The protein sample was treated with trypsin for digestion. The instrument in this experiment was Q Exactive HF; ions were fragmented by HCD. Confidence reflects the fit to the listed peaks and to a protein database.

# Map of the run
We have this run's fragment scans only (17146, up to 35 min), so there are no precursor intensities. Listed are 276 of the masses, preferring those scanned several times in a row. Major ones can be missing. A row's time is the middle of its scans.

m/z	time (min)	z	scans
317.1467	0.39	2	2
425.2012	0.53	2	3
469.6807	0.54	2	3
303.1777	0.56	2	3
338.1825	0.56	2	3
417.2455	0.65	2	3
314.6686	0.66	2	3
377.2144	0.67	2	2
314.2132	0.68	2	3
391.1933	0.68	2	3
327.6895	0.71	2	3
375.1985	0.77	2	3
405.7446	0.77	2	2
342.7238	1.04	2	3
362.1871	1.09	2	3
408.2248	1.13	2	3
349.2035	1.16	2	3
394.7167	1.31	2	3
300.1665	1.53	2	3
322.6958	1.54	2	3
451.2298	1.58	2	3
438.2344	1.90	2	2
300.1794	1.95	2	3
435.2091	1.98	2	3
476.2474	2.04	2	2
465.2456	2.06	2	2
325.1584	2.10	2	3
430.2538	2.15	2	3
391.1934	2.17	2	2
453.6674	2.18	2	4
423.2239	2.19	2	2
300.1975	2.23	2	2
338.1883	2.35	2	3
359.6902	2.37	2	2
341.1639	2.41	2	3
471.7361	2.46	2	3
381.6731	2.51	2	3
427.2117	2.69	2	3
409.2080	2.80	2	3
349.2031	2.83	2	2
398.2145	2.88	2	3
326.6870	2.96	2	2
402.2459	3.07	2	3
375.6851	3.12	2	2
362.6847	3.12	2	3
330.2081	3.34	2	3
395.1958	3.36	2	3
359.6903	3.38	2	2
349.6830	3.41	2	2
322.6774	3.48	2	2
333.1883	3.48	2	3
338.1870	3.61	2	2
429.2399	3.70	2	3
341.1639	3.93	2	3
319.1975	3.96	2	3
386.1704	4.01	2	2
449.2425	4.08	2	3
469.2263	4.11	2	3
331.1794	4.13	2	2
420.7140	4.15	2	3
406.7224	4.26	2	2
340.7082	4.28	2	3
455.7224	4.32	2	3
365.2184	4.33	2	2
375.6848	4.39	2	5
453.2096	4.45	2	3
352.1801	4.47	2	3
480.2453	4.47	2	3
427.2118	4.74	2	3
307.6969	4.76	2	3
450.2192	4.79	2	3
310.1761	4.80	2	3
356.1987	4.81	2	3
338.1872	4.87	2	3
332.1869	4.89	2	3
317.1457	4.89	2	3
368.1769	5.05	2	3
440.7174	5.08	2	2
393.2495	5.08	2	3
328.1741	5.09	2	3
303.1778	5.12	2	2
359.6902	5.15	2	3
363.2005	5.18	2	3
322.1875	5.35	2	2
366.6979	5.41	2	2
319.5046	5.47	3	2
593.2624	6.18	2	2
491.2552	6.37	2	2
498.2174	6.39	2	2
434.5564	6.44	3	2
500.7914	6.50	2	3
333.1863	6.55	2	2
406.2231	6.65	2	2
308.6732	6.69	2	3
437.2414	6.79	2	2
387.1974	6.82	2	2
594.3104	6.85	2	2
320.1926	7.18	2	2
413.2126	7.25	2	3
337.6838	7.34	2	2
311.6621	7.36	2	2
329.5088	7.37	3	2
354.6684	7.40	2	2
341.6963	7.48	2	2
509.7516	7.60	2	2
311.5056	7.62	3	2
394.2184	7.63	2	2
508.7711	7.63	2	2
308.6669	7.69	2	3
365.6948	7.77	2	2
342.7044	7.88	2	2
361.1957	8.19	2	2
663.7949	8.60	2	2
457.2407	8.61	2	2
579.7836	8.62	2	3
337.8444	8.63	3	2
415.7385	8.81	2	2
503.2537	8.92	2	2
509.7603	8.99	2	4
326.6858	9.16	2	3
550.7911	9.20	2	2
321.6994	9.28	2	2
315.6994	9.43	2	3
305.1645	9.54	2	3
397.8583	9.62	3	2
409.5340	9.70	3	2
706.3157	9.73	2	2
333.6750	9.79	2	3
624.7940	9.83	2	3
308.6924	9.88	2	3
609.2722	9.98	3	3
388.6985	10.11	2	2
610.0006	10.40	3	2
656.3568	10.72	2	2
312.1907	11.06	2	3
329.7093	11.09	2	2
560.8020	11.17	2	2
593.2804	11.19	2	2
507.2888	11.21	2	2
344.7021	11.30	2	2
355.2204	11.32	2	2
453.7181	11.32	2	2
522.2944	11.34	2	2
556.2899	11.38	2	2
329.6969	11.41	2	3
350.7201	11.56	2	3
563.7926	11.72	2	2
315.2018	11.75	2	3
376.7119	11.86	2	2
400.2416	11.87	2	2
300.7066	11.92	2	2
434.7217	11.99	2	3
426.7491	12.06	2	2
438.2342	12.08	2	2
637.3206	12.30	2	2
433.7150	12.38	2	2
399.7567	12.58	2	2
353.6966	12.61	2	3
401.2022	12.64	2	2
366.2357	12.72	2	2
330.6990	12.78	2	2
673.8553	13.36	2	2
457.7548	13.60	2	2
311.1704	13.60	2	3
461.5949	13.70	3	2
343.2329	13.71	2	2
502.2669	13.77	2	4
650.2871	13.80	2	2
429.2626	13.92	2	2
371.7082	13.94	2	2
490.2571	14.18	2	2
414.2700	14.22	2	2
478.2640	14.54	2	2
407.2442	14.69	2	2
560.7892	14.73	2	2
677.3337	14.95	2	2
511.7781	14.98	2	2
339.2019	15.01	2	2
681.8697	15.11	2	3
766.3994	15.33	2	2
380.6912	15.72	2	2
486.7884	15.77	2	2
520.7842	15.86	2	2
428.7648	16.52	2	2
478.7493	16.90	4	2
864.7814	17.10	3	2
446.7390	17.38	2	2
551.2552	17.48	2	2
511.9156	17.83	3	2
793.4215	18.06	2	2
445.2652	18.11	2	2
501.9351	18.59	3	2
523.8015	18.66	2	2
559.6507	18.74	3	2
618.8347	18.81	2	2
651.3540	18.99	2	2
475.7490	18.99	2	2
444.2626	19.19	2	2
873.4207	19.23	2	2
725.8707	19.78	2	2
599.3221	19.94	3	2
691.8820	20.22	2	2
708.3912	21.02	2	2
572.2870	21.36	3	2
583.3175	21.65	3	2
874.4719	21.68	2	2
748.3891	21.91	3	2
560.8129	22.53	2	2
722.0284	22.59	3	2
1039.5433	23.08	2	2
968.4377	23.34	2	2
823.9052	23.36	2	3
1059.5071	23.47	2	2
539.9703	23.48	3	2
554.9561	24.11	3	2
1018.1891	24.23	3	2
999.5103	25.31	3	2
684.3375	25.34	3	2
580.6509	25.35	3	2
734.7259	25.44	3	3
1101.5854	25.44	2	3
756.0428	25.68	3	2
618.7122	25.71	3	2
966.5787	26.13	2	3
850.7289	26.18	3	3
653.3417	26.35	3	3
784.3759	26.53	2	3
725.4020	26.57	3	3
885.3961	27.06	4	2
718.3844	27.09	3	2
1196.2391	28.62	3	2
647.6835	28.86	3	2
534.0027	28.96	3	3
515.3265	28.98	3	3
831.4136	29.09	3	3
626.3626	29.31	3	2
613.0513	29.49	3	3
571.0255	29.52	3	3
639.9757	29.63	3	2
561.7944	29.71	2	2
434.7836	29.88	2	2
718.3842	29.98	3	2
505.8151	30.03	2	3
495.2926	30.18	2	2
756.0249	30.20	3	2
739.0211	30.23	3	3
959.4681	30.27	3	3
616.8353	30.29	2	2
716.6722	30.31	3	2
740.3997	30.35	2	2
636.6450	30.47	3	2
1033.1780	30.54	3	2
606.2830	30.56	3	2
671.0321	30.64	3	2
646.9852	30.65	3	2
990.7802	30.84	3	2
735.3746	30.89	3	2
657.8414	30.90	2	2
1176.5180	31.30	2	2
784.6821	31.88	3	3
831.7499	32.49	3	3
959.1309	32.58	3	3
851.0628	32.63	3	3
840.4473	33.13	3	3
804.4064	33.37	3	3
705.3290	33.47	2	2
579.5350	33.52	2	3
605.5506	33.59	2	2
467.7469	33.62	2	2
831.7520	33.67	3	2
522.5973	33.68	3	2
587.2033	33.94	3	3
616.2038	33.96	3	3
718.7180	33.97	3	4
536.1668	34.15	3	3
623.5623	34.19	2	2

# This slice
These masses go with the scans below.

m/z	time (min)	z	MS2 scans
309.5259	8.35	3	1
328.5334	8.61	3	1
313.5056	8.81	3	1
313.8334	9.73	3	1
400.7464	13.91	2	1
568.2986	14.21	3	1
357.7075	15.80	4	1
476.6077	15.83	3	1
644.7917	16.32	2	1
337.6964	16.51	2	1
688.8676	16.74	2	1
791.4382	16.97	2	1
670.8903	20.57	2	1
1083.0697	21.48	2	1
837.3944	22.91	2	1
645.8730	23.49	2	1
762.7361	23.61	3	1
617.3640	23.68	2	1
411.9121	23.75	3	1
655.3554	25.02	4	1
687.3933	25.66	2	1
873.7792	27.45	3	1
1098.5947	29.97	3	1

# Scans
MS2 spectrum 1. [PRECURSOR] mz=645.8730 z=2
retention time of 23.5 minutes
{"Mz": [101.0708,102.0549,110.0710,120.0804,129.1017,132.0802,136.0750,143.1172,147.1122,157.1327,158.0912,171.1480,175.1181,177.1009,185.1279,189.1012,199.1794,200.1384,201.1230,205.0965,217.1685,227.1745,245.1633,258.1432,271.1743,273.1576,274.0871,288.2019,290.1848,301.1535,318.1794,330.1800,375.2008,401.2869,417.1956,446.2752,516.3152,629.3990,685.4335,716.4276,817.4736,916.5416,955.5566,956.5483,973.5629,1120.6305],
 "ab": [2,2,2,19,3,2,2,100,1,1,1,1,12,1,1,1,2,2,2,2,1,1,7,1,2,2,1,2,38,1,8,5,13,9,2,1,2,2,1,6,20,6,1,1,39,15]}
Proposed peptide: (+57.02)-LFGVTSLDIIR, fair
Matched peaks:
143.1172,a1+
973.5629,y9+
290.1848,a2+
817.4736,y7+
120.0804,imm. F
1120.6305,y10+
375.2008,b3+
175.1181,y1+
401.2869,y3+
318.1794,b2+
716.4276,y6+
916.5416,y8+
201.1230,int VT
516.3152,y4+
417.1956,int TSLD
199.1794,int II-CO
629.3990,y5+
288.2019,y2+
205.0965,int FG
271.1743,y2-NH3+
955.5566,y9-H2O+
177.1009,int FG-CO
258.1432,int GVT
227.1745,int II
158.0912,y1-NH3+

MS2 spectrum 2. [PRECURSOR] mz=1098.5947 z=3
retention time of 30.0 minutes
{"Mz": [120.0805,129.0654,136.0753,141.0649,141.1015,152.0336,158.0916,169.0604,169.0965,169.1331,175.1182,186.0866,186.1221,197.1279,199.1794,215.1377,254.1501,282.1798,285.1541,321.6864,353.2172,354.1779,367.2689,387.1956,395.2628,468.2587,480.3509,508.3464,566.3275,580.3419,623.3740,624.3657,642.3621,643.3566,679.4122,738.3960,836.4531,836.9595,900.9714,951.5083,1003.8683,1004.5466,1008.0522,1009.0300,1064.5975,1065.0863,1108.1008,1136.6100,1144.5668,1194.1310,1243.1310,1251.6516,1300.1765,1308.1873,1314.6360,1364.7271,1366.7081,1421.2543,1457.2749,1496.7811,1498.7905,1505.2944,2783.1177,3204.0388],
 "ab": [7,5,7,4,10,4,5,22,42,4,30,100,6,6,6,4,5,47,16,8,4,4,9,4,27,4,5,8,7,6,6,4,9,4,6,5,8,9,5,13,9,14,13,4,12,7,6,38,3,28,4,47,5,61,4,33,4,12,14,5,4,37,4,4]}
Proposed peptide: GQVPALLLDDGSLLTEGVAIVQYLADRVPDR, firm
Matched peaks:
186.0866,b2+
1308.1873,y24++
1251.6516,y23++
282.1798,int PAL
169.0965,int PA
1136.6100,y21++
1505.2944,y28++
1364.7271,y25++
175.1182,y1+
1194.1310,y22++
395.2628,int PALL
169.0604,b2-NH3+
285.1541,b3+
1004.5466,b10-H2O+
1008.0522,y18++
951.5083,y17++
1421.2543,y26++
1064.5975,y19++
141.1015,int PA-CO
642.3621,y5+
836.9595,y15++ isotope
508.3464,int PALLL
321.6864,y5++
836.4531,y15++
566.3275,b6+
136.0753,imm. Y
679.4122,b7+
1108.1008,y20++
623.3740,int PALLLD
197.1279,int VP
158.0916,a2+
900.9714,y16++
1496.7811,y28-NH3++
624.3657,y5-H2O+
468.2587,y4-H2O+
387.1956,y3+
1243.1310,y23-NH3++
215.1377,int LT
169.1331,int VP-CO
1498.7905,y13-NH3+

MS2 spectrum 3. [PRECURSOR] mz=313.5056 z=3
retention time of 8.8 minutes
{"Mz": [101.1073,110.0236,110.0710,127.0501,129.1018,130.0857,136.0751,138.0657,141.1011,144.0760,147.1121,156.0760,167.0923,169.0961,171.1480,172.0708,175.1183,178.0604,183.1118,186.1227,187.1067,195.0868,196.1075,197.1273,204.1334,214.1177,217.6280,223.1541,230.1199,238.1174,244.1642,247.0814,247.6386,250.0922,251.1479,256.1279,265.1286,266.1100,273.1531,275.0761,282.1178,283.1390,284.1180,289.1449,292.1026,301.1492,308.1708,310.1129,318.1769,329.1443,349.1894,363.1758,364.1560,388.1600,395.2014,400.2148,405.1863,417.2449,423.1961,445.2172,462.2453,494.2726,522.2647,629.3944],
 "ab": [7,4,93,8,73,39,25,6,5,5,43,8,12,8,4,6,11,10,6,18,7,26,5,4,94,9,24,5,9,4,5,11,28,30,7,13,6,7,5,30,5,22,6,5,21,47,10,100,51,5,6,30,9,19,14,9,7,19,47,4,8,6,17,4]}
Proposed peptide: DGHLVVNGK, firm
Matched peaks:
310.1129,b3+
204.1334,y2+
110.0710,imm. H
129.1018,y1-H2O+
318.1769,y3+
423.1961,b4+
301.1492,y3-NH3+
147.1121,y1+
130.0857,y1-NH3+
195.0868,int GH
292.1026,b3-H2O+
417.2449,y4+
186.1227,y2-H2O+
522.2647,b5+
395.2014,a4+
167.0923,int GH-CO
308.1708,int GHL
214.1177,int VN
400.2148,y4-NH3+
405.1863,b4-H2O+
187.1067,y2-NH3+
251.1479,int HL
101.1073,imm. K
172.0708,int NG
494.2726,a5+
282.1178,a3+
144.0760,int NG-CO
223.1541,int HL-CO
629.3944,y6+

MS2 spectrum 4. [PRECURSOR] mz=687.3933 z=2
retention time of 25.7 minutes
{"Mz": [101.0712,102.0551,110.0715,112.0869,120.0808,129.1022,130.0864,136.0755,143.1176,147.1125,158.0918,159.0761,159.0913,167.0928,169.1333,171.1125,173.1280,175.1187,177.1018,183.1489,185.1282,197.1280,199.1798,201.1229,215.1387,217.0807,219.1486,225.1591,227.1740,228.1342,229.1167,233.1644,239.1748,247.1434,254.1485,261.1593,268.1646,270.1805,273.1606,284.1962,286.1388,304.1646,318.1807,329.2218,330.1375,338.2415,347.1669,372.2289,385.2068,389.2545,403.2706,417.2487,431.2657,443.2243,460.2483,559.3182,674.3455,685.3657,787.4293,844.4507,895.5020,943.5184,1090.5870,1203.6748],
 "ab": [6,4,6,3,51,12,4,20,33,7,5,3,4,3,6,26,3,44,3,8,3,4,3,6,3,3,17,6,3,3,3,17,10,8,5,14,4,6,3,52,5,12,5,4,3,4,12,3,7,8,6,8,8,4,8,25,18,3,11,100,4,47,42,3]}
Proposed peptide: GLIFVGLDVIGDR, firm
Matched peaks:
844.4507,y8+
284.1962,b3+
120.0808,imm. F
943.5184,y9+
175.1187,y1+
1090.5870,y10+
143.1176,a2+
171.1125,b2+
559.3182,y5+
674.3455,y6+
219.1486,int FV-CO
233.1644,int IF-CO
261.1593,int IF
304.1646,int FVG
347.1669,y3+
787.4293,y7+
431.2657,b4+
247.1434,int FV
460.2483,y4+
417.2487,int IFVG
385.2068,int VGLD
201.1229,int LD-CO
270.1805,int VGL
403.2706,a4+
286.1388,int GLD
158.0918,y1-NH3+
443.2243,y4-NH3+
199.1798,int LI-CO
330.1375,y3-NH3+
229.1167,int LD
1203.6748,y11+
112.0869,imm. R-NH3
227.1740,int LI

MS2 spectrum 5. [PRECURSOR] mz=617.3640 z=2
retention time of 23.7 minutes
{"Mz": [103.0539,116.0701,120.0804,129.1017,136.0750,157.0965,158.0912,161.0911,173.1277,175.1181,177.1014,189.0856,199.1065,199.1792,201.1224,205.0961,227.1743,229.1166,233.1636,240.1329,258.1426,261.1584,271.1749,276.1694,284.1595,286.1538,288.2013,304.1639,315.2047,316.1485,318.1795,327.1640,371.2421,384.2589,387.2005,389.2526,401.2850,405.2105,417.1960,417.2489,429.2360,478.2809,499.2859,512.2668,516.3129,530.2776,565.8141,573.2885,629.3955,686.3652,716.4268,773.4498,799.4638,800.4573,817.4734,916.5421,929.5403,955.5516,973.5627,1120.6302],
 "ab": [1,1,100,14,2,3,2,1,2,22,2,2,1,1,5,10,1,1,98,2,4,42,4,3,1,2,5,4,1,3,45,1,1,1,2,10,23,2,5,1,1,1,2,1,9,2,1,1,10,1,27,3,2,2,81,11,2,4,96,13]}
Proposed peptide: LFGVTSLDIIR, firm
Matched peaks:
120.0804,imm. F
233.1636,a2+
973.5627,y9+
817.4734,y7+
318.1795,b3+
261.1584,b2+
716.4268,y6+
401.2850,y3+
175.1181,y1+
129.1017,int GV-CO
1120.6302,y10+
916.5421,y8+
205.0961,int FG
389.2526,a4+
629.3955,y5+
516.3129,y4+
201.1224,int VT
417.1960,int TSLD
288.2013,y2+
258.1426,int GVT
271.1749,y2-NH3+
304.1639,int FGV
955.5516,y9-H2O+
157.0965,int GV
316.1485,int SLD
799.4638,y7-H2O+
240.1329,int GVT-H2O
189.0856,int TS
158.0912,y1-NH3+
173.1277,int VT-CO
405.2105,int FGVT
177.1014,int FG-CO
499.2859,y4-NH3+
229.1166,int LD
199.1792,int II-CO
417.2489,b4+
384.2589,y3-NH3+
315.2047,y5++
227.1743,int II
161.0911,int TS-CO
478.2809,y9-H2O++

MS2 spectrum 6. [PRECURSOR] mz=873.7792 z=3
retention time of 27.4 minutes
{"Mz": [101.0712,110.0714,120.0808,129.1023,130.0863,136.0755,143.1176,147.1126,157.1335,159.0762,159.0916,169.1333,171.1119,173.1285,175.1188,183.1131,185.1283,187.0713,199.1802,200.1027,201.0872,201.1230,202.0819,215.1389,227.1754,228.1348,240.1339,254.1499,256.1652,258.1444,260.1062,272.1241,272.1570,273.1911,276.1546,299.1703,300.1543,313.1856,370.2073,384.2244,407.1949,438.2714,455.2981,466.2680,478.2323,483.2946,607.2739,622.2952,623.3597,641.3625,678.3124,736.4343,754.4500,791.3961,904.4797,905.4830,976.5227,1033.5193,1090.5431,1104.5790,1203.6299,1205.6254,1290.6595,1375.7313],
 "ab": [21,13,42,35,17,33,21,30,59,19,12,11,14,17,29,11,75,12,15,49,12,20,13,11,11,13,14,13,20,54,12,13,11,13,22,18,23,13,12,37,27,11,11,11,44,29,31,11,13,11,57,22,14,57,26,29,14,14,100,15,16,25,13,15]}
Proposed peptide: AIAQVGTISANSDETVGTLIAEAMEK, firm
Matched peaks:
185.1283,b2+
157.1335,a2+
791.3961,y7+
678.3124,y6+
258.1444,y2-H2O+
200.1027,int AQ
478.2323,y4+
384.2244,b4+
129.1023,y1-H2O+
607.2739,y5+
147.1126,y1+
483.2946,b5+
905.4830,y8+ isotope
407.1949,y3+
904.4797,y8+
736.4343,b8-H2O+
276.1546,y2+
101.0712,imm. Q
256.1652,b3+
201.1230,int IS
159.0762,int GT
299.1703,int AQV
173.1285,int IS-CO
130.0863,y1-NH3+
199.1802,int LI-CO
754.4500,b8+
228.1348,int QV
272.1241,int AEA
202.0819,int NS
313.1856,int IAQ
201.0872,int AE
466.2680,b5-NH3+
227.1754,int LI
215.1389,int TI
641.3625,b7+
455.2981,a5+
183.1131,int IS-H2O

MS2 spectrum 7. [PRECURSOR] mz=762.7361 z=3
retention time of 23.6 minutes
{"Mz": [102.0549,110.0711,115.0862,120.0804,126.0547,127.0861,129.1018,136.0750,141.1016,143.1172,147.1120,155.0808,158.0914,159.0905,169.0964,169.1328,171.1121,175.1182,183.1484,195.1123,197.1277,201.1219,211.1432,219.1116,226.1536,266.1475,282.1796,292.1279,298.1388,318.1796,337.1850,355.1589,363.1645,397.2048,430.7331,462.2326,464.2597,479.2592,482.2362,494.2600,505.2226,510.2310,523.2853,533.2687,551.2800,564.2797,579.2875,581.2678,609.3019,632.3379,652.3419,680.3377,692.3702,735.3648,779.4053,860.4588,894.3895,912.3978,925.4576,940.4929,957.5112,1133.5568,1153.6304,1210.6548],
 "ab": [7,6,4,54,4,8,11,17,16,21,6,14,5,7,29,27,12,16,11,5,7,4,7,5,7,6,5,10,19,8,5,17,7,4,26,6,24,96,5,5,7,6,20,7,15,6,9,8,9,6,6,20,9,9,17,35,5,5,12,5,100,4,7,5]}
Proposed peptide: VAFAGYAVPAEGPVPPAIDFAAR, firm
Matched peaks:
957.5112,y9+
479.2592,y9++
120.0804,imm. F
860.4588,y8+
169.0964,int PA
169.1328,int VP-CO
430.7331,y8++
464.2597,y4+
143.1172,a2+
680.3377,b7+
298.1388,int PAE
355.1589,int PAEG
136.0750,imm. Y
779.4053,b8+
175.1182,y1+
141.1016,int PA-CO
551.2800,int PAEGPV
155.0808,int GP
171.1121,b2+
292.1279,int AGY
609.3019,b6+
692.3702,y6+
579.2875,y5+
127.0861,int GP-CO
318.1796,b3+
1153.6304,y11+
197.1277,int VP
363.1645,int AGYA
102.0549,imm. E
266.1475,int PPA
652.3419,a7+
940.4929,y9-NH3+
494.2600,int PPAID
1210.6548,y12+
282.1796,int PAI
158.0914,y1-NH3+
219.1116,int AF
195.1123,int PP
1133.5568,b12+
397.2048,int VPAE

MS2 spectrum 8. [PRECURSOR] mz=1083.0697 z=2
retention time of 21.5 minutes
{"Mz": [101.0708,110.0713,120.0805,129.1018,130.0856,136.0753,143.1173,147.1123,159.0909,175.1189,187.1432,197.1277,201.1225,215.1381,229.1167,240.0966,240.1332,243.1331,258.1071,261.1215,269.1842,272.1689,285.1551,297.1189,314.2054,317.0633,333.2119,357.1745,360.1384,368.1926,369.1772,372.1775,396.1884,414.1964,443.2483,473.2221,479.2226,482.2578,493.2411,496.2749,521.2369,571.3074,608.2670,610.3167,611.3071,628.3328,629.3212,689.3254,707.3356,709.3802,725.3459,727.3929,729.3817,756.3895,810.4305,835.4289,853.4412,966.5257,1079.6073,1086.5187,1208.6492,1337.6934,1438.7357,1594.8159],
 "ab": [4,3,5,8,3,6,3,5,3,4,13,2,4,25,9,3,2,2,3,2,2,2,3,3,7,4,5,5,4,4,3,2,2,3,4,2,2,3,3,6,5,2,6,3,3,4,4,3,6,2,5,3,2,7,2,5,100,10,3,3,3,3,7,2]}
Proposed peptide: TLVEQGVTEEIIPPYYSVK, firm
Matched peaks:
853.4412,y7+
215.1381,b2+
187.1432,a2+
966.5257,y8+
229.1167,int VE
129.1018,y1-H2O+
314.2054,b3+
1438.7357,y12+
756.3895,y6+
136.0753,imm. Y
608.2670,int PPYYS
707.3356,int PPYYSV
496.2749,y4+
835.4289,y7-H2O+
147.1123,y1+
333.2119,y3+
521.2369,int PPYY
357.1745,int VEQ
628.3328,b6+
101.0708,imm. Q
360.1384,int TEE
443.2483,b4+
201.1225,int VT
130.0856,y1-NH3+
1208.6492,y10+
611.3071,b6-NH3+
240.0966,int EQ-H2O
727.3929,b7+
258.1071,int EQ
414.1964,int VEQG
1337.6934,y11+
285.1551,int QGV
1086.5187,b10+
610.3167,b6-H2O+
1079.6073,y9+
473.2221,int TEEI
1594.8159,y14+
571.3074,b5+
810.4305,b8-H2O+
197.1277,b2-H2O+
261.1215,int PY
372.1775,int EEI
709.3802,b7-H2O+
243.1331,int EI

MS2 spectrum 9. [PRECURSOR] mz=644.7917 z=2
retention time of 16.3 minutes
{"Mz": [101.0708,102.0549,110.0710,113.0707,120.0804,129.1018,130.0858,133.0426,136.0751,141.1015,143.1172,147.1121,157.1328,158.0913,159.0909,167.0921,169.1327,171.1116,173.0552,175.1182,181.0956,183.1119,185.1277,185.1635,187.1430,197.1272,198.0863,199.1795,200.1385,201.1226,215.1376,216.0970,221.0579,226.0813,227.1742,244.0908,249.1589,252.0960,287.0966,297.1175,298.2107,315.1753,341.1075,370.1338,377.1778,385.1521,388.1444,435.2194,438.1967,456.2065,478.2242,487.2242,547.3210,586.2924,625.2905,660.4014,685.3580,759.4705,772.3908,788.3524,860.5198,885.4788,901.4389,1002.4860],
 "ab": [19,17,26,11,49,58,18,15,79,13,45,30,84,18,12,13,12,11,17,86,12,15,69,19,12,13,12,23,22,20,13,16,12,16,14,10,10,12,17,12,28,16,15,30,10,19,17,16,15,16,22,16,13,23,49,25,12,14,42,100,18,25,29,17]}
Proposed peptide: DGNTLYFTSDR, firm
Matched peaks:
788.3524,y6+
175.1182,y1+
136.0751,imm. Y
625.2905,y5+
120.0804,imm. F
370.1338,b4-H2O+
901.4389,y7+
478.2242,y4+
158.0913,y1-NH3+
1002.4860,y8+
388.1444,b4+
173.0552,b2+
287.0966,b3+
377.1778,y3+

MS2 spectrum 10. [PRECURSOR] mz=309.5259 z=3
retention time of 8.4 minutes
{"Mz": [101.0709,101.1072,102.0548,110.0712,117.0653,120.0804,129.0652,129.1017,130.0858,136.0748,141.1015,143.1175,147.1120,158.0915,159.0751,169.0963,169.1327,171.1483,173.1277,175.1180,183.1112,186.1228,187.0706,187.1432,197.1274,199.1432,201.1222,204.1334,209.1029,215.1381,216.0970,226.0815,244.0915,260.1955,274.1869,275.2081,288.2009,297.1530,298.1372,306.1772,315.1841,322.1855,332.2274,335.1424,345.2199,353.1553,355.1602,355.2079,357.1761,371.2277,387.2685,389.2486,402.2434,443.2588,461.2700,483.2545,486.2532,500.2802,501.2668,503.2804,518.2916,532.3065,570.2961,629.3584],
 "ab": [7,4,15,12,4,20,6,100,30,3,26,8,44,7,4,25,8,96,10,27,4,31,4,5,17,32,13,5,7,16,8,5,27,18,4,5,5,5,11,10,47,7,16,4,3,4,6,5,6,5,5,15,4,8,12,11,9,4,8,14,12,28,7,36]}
Proposed peptide: VVVPAEGKK, firm
Matched peaks:
129.1017,y1-H2O+
171.1483,a2+
315.1841,y6++
147.1120,y1+
629.3584,y6+
199.1432,b2+
130.0858,y1-NH3+
532.3065,y5+
332.2274,y3+
102.0548,imm. E
461.2700,y4+
298.1372,int PAE
483.2545,int PAEGK
306.1772,y6-H2O++
443.2588,y4-H2O+
355.1602,int PAEG
275.2081,y2+
101.1072,imm. K

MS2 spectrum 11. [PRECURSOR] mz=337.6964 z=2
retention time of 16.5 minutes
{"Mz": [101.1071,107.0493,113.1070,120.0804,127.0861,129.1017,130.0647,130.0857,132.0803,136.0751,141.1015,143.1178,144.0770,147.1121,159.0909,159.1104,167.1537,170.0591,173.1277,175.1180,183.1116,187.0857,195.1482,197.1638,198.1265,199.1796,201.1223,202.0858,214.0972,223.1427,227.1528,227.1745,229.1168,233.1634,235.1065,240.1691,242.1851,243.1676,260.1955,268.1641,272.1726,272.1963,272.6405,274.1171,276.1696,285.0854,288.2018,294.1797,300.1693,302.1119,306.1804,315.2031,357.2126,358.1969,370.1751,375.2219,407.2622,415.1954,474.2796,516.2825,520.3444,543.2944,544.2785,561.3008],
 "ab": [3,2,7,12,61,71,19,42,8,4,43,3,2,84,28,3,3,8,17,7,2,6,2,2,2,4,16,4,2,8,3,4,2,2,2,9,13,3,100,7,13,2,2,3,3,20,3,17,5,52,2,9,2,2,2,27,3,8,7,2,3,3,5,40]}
Proposed peptide: unassigned

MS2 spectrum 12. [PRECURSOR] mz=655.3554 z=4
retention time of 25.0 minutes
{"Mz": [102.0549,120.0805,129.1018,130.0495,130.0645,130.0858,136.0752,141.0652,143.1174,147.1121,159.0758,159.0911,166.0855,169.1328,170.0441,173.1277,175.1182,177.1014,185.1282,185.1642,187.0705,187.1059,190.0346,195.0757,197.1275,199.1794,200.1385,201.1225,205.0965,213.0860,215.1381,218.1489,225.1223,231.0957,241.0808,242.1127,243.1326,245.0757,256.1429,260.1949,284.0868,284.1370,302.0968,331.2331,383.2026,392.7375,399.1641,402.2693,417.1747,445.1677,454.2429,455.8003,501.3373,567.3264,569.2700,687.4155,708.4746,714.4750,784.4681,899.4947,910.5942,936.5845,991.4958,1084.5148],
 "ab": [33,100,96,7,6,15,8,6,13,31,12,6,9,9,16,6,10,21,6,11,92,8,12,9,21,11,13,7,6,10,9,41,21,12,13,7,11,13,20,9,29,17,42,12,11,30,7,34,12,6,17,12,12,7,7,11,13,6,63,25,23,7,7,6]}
Proposed peptide: EEGFIEDFKIEGDAKPVLELVLK, tentative
Matched peaks:
120.0805,imm. F
129.1018,y1-H2O+
302.0968,int EGD
102.0549,a1+
147.1121,y1+
284.0868,int EGD-H2O
910.5942,y8+
130.0858,y1-NH3+
241.0808,b2-H2O+
455.8003,y8++
231.0957,a2+
260.1949,y2+
714.4750,y6+
445.1677,b4-H2O+

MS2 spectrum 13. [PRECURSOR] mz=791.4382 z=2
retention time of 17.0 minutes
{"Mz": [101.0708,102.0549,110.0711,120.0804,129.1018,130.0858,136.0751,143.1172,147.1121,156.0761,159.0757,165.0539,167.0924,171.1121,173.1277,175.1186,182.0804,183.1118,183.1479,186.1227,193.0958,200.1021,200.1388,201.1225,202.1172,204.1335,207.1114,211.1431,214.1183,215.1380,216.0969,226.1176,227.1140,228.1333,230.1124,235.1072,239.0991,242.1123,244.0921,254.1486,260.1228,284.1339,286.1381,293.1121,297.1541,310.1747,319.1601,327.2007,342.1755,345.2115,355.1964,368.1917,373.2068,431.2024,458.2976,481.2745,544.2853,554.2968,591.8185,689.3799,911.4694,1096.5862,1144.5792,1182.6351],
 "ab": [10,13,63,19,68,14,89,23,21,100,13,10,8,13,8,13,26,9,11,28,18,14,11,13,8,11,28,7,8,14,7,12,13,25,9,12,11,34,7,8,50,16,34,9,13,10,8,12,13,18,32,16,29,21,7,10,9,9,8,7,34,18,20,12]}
Proposed peptide: TGTLIGKPQAAIFGAH, firm
Matched peaks:
156.0761,y1+
110.0711,imm. H
260.1228,b3+
242.1123,b3-H2O+
911.4694,y9+
355.1964,b4-H2O+
373.2068,b4+
431.2024,y4+
120.0804,imm. F
1096.5862,y11+
345.2115,a4+
368.1917,int PQAA
284.1339,y3+
227.1140,y2+
159.0757,b2+
297.1541,int PQA
481.2745,int PQAAI
101.0708,imm. Q
544.2853,y5+

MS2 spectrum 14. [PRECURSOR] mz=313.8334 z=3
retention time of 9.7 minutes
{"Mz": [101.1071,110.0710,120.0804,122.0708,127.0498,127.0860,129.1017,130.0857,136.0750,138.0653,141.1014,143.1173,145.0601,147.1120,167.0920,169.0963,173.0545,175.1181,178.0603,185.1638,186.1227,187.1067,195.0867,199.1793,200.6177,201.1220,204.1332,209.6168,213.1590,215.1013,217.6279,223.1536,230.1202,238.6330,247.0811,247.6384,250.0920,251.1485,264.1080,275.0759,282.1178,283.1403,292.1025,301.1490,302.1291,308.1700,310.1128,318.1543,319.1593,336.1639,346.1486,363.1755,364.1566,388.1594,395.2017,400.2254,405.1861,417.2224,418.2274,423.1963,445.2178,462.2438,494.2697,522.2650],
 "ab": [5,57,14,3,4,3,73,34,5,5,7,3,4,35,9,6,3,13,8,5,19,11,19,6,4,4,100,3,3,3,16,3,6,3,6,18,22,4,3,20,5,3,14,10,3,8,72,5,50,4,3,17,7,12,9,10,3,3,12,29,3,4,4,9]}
Relative to scan 3, the neutral mass is about 0.98 Da heavier. Shared peaks include that scan's b3+, b4+, b5+, y1+ and y2+. Shifted by that mass: scan 3's y3+ to 319.1593, y4+ to 418.2274.
Proposed peptide: DGHLVVN(+0.98)GK, firm
Matched peaks:
204.1332,y2+
129.1017,y1-H2O+
310.1128,b3+
110.0710,imm. H
319.1593,y3+
147.1120,y1+
130.0857,y1-NH3+
423.1963,b4+
186.1227,y2-H2O+
195.0867,int GH
292.1025,b3-H2O+
418.2274,y4+
187.1067,y2-NH3+
301.1490,y3-H2O+
522.2650,b5+
167.0920,int GH-CO
395.2017,a4+
308.1700,int GHL
185.1638,int LV-CO
101.1071,imm. K
282.1178,a3+
251.1485,int HL
145.0601,a2+
494.2697,a5+
405.1861,b4-H2O+
215.1013,int VN(+0.98)
223.1536,int HL-CO
302.1291,y3-NH3+
213.1590,int LV
209.6168,y4++
173.0545,b2+

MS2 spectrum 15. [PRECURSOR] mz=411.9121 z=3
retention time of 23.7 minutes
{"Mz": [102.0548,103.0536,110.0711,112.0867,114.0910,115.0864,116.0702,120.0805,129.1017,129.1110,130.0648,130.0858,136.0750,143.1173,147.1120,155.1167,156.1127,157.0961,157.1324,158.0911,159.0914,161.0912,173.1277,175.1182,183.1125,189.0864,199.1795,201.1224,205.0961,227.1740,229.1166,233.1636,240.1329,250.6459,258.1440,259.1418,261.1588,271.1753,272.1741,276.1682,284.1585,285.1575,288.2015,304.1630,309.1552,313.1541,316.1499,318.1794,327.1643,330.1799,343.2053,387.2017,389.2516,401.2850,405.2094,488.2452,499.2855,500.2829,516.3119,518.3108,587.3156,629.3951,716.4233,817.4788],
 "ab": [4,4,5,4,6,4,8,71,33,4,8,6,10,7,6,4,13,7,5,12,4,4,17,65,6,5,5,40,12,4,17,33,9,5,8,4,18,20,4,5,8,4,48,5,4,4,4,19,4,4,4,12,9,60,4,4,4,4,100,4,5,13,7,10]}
The same neutral mass as scan 5, in a different charge state and at about the same time. Recurring here: scan 5's b3+, y1+, y2+, y3+, y4+, y5+, y6+ and y7+.
Proposed peptide: LFGVTSLDIIR, firm
Matched peaks:
516.3119,y4+
120.0805,imm. F
175.1182,y1+
401.2850,y3+
288.2015,y2+
201.1224,int VT
129.1017,int GV-CO
233.1636,a2+
271.1753,y2-NH3+
318.1794,b3+
261.1588,b2+
229.1166,int LD
173.1277,int VT-CO
629.3951,y5+
158.0911,y1-NH3+
205.0961,int FG
817.4788,y7+
240.1329,int GVT-H2O
258.1440,int GVT
716.4233,y6+
157.0961,int GV
183.1125,int VT-H2O
189.0864,int TS
199.1795,int II-CO
304.1630,int FGV
587.3156,b6-H2O+
500.2829,b5-H2O+
405.2094,int FGVT
227.1740,int II
112.0867,imm. R-NH3
499.2855,y4-NH3+
161.0912,int TS-CO
316.1499,int SLD

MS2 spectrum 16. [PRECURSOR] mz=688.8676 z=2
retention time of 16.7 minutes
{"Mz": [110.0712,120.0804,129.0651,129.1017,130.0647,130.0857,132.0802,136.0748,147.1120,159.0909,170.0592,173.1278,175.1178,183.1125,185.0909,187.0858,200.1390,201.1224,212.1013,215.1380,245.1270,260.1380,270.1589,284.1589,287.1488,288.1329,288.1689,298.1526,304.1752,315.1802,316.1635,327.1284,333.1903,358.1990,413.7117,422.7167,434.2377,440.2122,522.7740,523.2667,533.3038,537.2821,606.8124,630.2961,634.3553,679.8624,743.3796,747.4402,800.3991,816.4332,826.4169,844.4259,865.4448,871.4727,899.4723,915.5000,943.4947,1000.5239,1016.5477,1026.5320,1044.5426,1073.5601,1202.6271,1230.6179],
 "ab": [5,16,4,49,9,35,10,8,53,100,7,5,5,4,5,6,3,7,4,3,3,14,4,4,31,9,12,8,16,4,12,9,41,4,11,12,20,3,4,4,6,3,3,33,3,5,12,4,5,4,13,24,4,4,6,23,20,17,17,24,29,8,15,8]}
Proposed peptide: unassigned

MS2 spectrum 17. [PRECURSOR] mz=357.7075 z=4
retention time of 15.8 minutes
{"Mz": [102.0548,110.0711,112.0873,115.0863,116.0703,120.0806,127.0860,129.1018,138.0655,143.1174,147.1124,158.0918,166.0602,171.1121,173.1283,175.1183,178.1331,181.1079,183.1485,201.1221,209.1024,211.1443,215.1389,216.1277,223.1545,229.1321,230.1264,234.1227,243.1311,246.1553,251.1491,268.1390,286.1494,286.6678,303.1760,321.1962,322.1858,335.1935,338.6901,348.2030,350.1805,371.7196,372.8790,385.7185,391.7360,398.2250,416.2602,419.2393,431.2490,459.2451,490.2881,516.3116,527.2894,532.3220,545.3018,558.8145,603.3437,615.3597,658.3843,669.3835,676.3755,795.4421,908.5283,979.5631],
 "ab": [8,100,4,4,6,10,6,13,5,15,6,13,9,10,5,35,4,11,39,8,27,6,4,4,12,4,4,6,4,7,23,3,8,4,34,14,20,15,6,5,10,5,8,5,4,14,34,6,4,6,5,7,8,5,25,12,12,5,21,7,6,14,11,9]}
Proposed peptide: TPLHALHLELGAR, firm
Matched peaks:
110.0711,imm. H
183.1485,int PL-CO
175.1183,y1+
303.1760,y3+
416.2602,y4+
209.1024,int HA
545.3018,y5+
251.1491,int LH
658.3843,y6+
322.1858,int LHA
795.4421,y7+
398.2250,y7++
158.0918,y1-NH3+
558.8145,y10++
223.1545,int LH-CO
908.5283,y8+
181.1079,int HA-CO
171.1121,a2+
979.5631,y9+
286.1494,y3-NH3+
372.8790,y10+++
527.2894,y5-H2O+
102.0548,imm. E
669.3835,int PLHALH
246.1553,y2+
419.2393,int PLHA
459.2451,int HALH
211.1443,int PL
532.3220,int PLHAL
385.7185,b7++
615.3597,y11++
348.2030,int PLH
490.2881,y9++
112.0873,imm. R-NH3
243.1311,int LE
215.1389,int LE-CO

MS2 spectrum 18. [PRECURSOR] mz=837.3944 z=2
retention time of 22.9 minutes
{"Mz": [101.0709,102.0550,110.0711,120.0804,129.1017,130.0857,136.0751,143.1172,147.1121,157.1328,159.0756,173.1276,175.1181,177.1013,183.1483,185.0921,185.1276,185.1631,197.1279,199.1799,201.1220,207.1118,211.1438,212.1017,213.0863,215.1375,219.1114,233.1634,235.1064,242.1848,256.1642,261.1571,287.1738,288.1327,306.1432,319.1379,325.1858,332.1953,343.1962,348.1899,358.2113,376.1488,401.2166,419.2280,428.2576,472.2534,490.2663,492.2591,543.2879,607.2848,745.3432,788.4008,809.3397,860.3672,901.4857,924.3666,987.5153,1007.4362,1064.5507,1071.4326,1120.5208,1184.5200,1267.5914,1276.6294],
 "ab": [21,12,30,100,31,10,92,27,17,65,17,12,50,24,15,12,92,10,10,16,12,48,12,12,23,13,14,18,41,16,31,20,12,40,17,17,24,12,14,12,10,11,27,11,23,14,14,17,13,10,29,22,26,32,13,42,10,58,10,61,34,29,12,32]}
Proposed peptide: ALASFLFDSDDAM(+15.99)VR, firm
Matched peaks:
120.0804,imm. F
185.1276,b2+
157.1328,a2+
1071.4326,y9+
1007.4362,y9-CH4SO+
175.1181,y1+
924.3666,y8+
288.1327,int ASF-H2O
1120.5208,y10-CH4SO+
860.3672,y8-CH4SO+
256.1642,b3+
1184.5200,y10+
745.3432,y7-CH4SO+
809.3397,y7+
325.1858,b4-H2O+
428.2576,y4-CH4SO+
306.1432,int ASF
492.2591,y4+
490.2663,b5+
343.1962,b4+
472.2534,b5-H2O+
543.2879,y5-CH4SO+
1267.5914,y11-CH4SO+
348.1899,int SFL
419.2280,int LASF
607.2848,y5+

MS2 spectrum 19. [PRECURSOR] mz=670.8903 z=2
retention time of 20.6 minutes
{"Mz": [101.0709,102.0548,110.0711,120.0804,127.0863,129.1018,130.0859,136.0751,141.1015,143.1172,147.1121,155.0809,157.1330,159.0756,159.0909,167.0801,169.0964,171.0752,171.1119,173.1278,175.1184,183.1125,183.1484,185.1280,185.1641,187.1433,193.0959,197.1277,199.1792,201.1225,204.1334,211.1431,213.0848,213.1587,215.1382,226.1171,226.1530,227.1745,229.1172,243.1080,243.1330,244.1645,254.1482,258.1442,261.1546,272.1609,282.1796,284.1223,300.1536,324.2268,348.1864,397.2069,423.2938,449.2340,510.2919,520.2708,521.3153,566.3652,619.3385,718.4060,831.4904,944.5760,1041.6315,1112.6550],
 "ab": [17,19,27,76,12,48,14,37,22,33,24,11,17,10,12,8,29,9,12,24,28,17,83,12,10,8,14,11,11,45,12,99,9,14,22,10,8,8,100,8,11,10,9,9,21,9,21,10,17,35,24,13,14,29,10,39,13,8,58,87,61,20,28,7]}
Proposed peptide: LDAPLIVVATSGGK, firm
Matched peaks:
229.1172,b2+
211.1431,int PL
718.4060,y8+
183.1484,int PL-CO
831.4904,y9+
619.3385,y7+
129.1018,y1-H2O+
201.1225,a2+
520.2708,y6+
324.2268,int PLI
143.1172,int VA-CO
169.0964,int AP
449.2340,y5+
1041.6315,y11+
348.1864,y4+
147.1121,y1+
141.1015,int AP-CO
261.1546,y3+
282.1796,int APL
944.5760,y10+
300.1536,b3+
130.0859,y1-NH3+
423.2938,int PLIV
213.1587,int IV
397.2069,b4+
521.3153,y11++
204.1334,y2+
171.1119,int VA
199.1792,int LI-CO
185.1641,int IV-CO
510.2919,b5+
284.1223,int DAP
272.1609,a3+
227.1745,int LI
1112.6550,y12+

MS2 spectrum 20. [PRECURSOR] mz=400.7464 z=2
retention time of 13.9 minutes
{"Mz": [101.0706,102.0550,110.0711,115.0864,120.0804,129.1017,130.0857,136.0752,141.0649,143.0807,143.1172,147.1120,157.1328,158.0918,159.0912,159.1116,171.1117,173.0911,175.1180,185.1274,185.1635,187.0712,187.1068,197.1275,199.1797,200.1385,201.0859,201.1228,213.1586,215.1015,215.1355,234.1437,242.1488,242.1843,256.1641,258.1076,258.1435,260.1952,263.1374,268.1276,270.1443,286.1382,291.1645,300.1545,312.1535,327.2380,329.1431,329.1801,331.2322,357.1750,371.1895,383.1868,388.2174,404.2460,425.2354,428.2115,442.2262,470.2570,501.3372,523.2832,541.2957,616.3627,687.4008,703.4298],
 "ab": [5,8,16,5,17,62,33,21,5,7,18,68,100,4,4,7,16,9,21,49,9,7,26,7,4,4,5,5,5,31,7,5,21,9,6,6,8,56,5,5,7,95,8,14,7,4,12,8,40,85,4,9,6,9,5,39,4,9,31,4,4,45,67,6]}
Proposed peptide: IADVAALK, good
Matched peaks:
157.1328,a2+
286.1382,int ADV
357.1750,int ADVA
147.1120,y1+
687.4008,y7+
129.1017,y1-H2O+
260.1952,y2+
185.1274,b2+
616.3627,y6+
331.2322,y3+
130.0857,y1-NH3+
215.1015,int DV
501.3372,y5+
187.1068,int DV-CO
242.1488,int VAA
143.1172,int VA-CO
171.1117,int VA
300.1545,b3+
470.2570,b5+
242.1843,y2-H2O+
187.0712,int AD
143.0807,int AA
256.1641,int AAL
115.0864,int AA-CO
541.2957,b6+
523.2832,b6-H2O+

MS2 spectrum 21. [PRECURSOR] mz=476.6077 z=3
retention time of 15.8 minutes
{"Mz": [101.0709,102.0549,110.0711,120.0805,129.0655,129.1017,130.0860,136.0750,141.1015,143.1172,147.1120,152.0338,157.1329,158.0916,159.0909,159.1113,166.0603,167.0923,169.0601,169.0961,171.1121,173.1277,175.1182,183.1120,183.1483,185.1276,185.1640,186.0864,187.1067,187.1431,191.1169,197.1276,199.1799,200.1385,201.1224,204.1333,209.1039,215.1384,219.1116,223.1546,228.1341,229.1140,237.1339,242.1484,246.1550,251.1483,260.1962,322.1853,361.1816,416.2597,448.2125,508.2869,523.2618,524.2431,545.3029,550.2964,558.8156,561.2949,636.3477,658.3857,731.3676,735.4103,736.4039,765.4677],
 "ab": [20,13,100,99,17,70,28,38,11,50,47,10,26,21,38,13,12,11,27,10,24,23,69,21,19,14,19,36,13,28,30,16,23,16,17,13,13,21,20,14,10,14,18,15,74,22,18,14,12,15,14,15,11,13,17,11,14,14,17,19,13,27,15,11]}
Same neutral mass as scan 17, in a different charge state and at about the same time. The peaks in common include that scan's y1+, y2+, y4+, y5+, y6+ and y10++.
Proposed peptide: TPLHALHLELGAR, firm
Matched peaks:
110.0711,imm. H
246.1550,y2+
175.1182,y1+
171.1121,a2+
158.0916,y1-NH3+
658.3857,y6+
545.3029,y5+
242.1484,int LGA
416.2597,y4+
558.8156,y10++
322.1853,int LHA
102.0549,imm. E
550.2964,y10-NH3++

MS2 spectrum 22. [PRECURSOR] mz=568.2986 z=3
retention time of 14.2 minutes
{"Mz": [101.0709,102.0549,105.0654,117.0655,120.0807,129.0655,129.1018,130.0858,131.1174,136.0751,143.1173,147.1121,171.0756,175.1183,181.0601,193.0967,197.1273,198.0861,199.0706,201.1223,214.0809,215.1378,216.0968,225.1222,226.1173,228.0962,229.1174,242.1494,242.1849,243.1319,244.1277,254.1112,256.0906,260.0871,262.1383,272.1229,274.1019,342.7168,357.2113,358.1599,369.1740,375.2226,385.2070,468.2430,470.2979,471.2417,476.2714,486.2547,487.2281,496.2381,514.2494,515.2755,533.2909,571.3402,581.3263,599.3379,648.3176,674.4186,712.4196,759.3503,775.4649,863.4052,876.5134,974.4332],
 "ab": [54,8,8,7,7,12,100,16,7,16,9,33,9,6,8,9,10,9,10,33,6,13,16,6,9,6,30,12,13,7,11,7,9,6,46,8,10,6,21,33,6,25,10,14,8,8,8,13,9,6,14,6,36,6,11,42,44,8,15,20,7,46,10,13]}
Proposed peptide: LKDLEIQSQDGTLDK, firm
Matched peaks:
129.1018,y1-H2O+
101.0709,imm. Q
863.4052,y8+
262.1383,y2+
648.3176,y6+
599.3379,b5+
533.2909,y5+
201.1223,int DL-CO
358.1599,int DLE
147.1121,y1+
229.1174,int DL
375.2226,y3+
357.2113,b3+
759.3503,y7-NH3+
130.0858,y1-NH3+
216.0968,int QS
712.4196,b6+
974.4332,y9-NH3+
242.1849,b2+
215.1378,int TL
486.2547,int KDLE
242.1494,int IQ
244.1277,y2-H2O+
581.3263,b5-H2O+
197.1273,int TL-H2O
274.1019,int DGT
256.0906,int DGT-H2O
198.0861,int QS-H2O
487.2281,y9-H2O++
102.0549,imm. E
476.2714,y4+
471.2417,int DLEI
470.2979,b4+
243.1319,int LE
571.3402,a5+
496.2381,y9++
225.1222,int LE-H2O
515.2755,y5-H2O+

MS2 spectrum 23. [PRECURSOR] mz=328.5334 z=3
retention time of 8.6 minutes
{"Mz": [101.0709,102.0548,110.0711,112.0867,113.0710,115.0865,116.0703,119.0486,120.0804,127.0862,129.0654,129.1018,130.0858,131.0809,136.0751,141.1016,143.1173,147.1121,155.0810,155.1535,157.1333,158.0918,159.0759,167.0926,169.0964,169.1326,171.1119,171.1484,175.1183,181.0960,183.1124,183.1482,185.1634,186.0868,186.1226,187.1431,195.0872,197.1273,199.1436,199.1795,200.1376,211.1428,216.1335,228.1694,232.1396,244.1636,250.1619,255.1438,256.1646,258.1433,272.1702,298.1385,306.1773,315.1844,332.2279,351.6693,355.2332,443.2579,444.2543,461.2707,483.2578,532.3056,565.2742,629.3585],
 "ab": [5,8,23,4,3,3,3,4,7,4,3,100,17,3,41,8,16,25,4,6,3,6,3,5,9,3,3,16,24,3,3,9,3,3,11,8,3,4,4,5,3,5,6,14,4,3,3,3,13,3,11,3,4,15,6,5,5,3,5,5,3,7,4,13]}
Relative to scan 10, this peptide measures about 57.02 Da heavier. Recurring here: that scan's y1+, y3+, y4+, y5+, y6+ and y6++. Moved by the same mass: scan 10's b2+ to 256.1646.
Proposed peptide: (+57.02)-VVVPAEGKK, fair
Matched peaks:
129.1018,a1+
147.1121,y1+
130.0858,y1-NH3+
171.1484,int VV-CO
315.1844,y6++
228.1694,a2+
256.1646,b2+
629.3585,y6+
186.1226,int GK
169.0964,int PA
141.1016,int PA-CO
102.0548,imm. E
532.3056,y5+
332.2279,y3+
355.2332,b3+
461.2707,y4+
197.1273,int VP
199.1436,int VV
306.1773,y6-H2O++
298.1385,int PAE
483.2578,int PAEGK
169.1326,int VP-CO
258.1433,y5-NH3++
443.2579,y4-H2O+

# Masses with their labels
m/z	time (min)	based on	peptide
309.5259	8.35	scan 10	VVVPAEGKK
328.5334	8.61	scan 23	(+57.02)-VVVPAEGKK (uncertain)
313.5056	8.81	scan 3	DGHLVVNGK
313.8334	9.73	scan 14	DGHLVVN(+0.98)GK
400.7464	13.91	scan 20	IADVAALK
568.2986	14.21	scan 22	LKDLEIQSQDGTLDK
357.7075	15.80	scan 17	TPLHALHLELGAR
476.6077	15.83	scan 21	TPLHALHLELGAR
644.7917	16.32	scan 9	DGNTLYFTSDR
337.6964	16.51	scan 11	no label
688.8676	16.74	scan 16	no label
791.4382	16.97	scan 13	TGTLIGKPQAAIFGAH
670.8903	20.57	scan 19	LDAPLIVVATSGGK
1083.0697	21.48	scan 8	TLVEQGVTEEIIPPYYSVK
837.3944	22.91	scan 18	ALASFLFDSDDAM(+15.99)VR
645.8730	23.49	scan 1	(+57.02)-LFGVTSLDIIR (uncertain)
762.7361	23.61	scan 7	VAFAGYAVPAEGPVPPAIDFAAR
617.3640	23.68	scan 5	LFGVTSLDIIR
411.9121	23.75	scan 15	LFGVTSLDIIR
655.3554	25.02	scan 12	EEGFIEDFKIEGDAKPVLELVLK (uncertain)
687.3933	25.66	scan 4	GLIFVGLDVIGDR
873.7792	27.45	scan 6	AIAQVGTISANSDETVGTLIAEAMEK
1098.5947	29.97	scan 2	GQVPALLLDDGSLLTEGVAIVQYLADRVPDR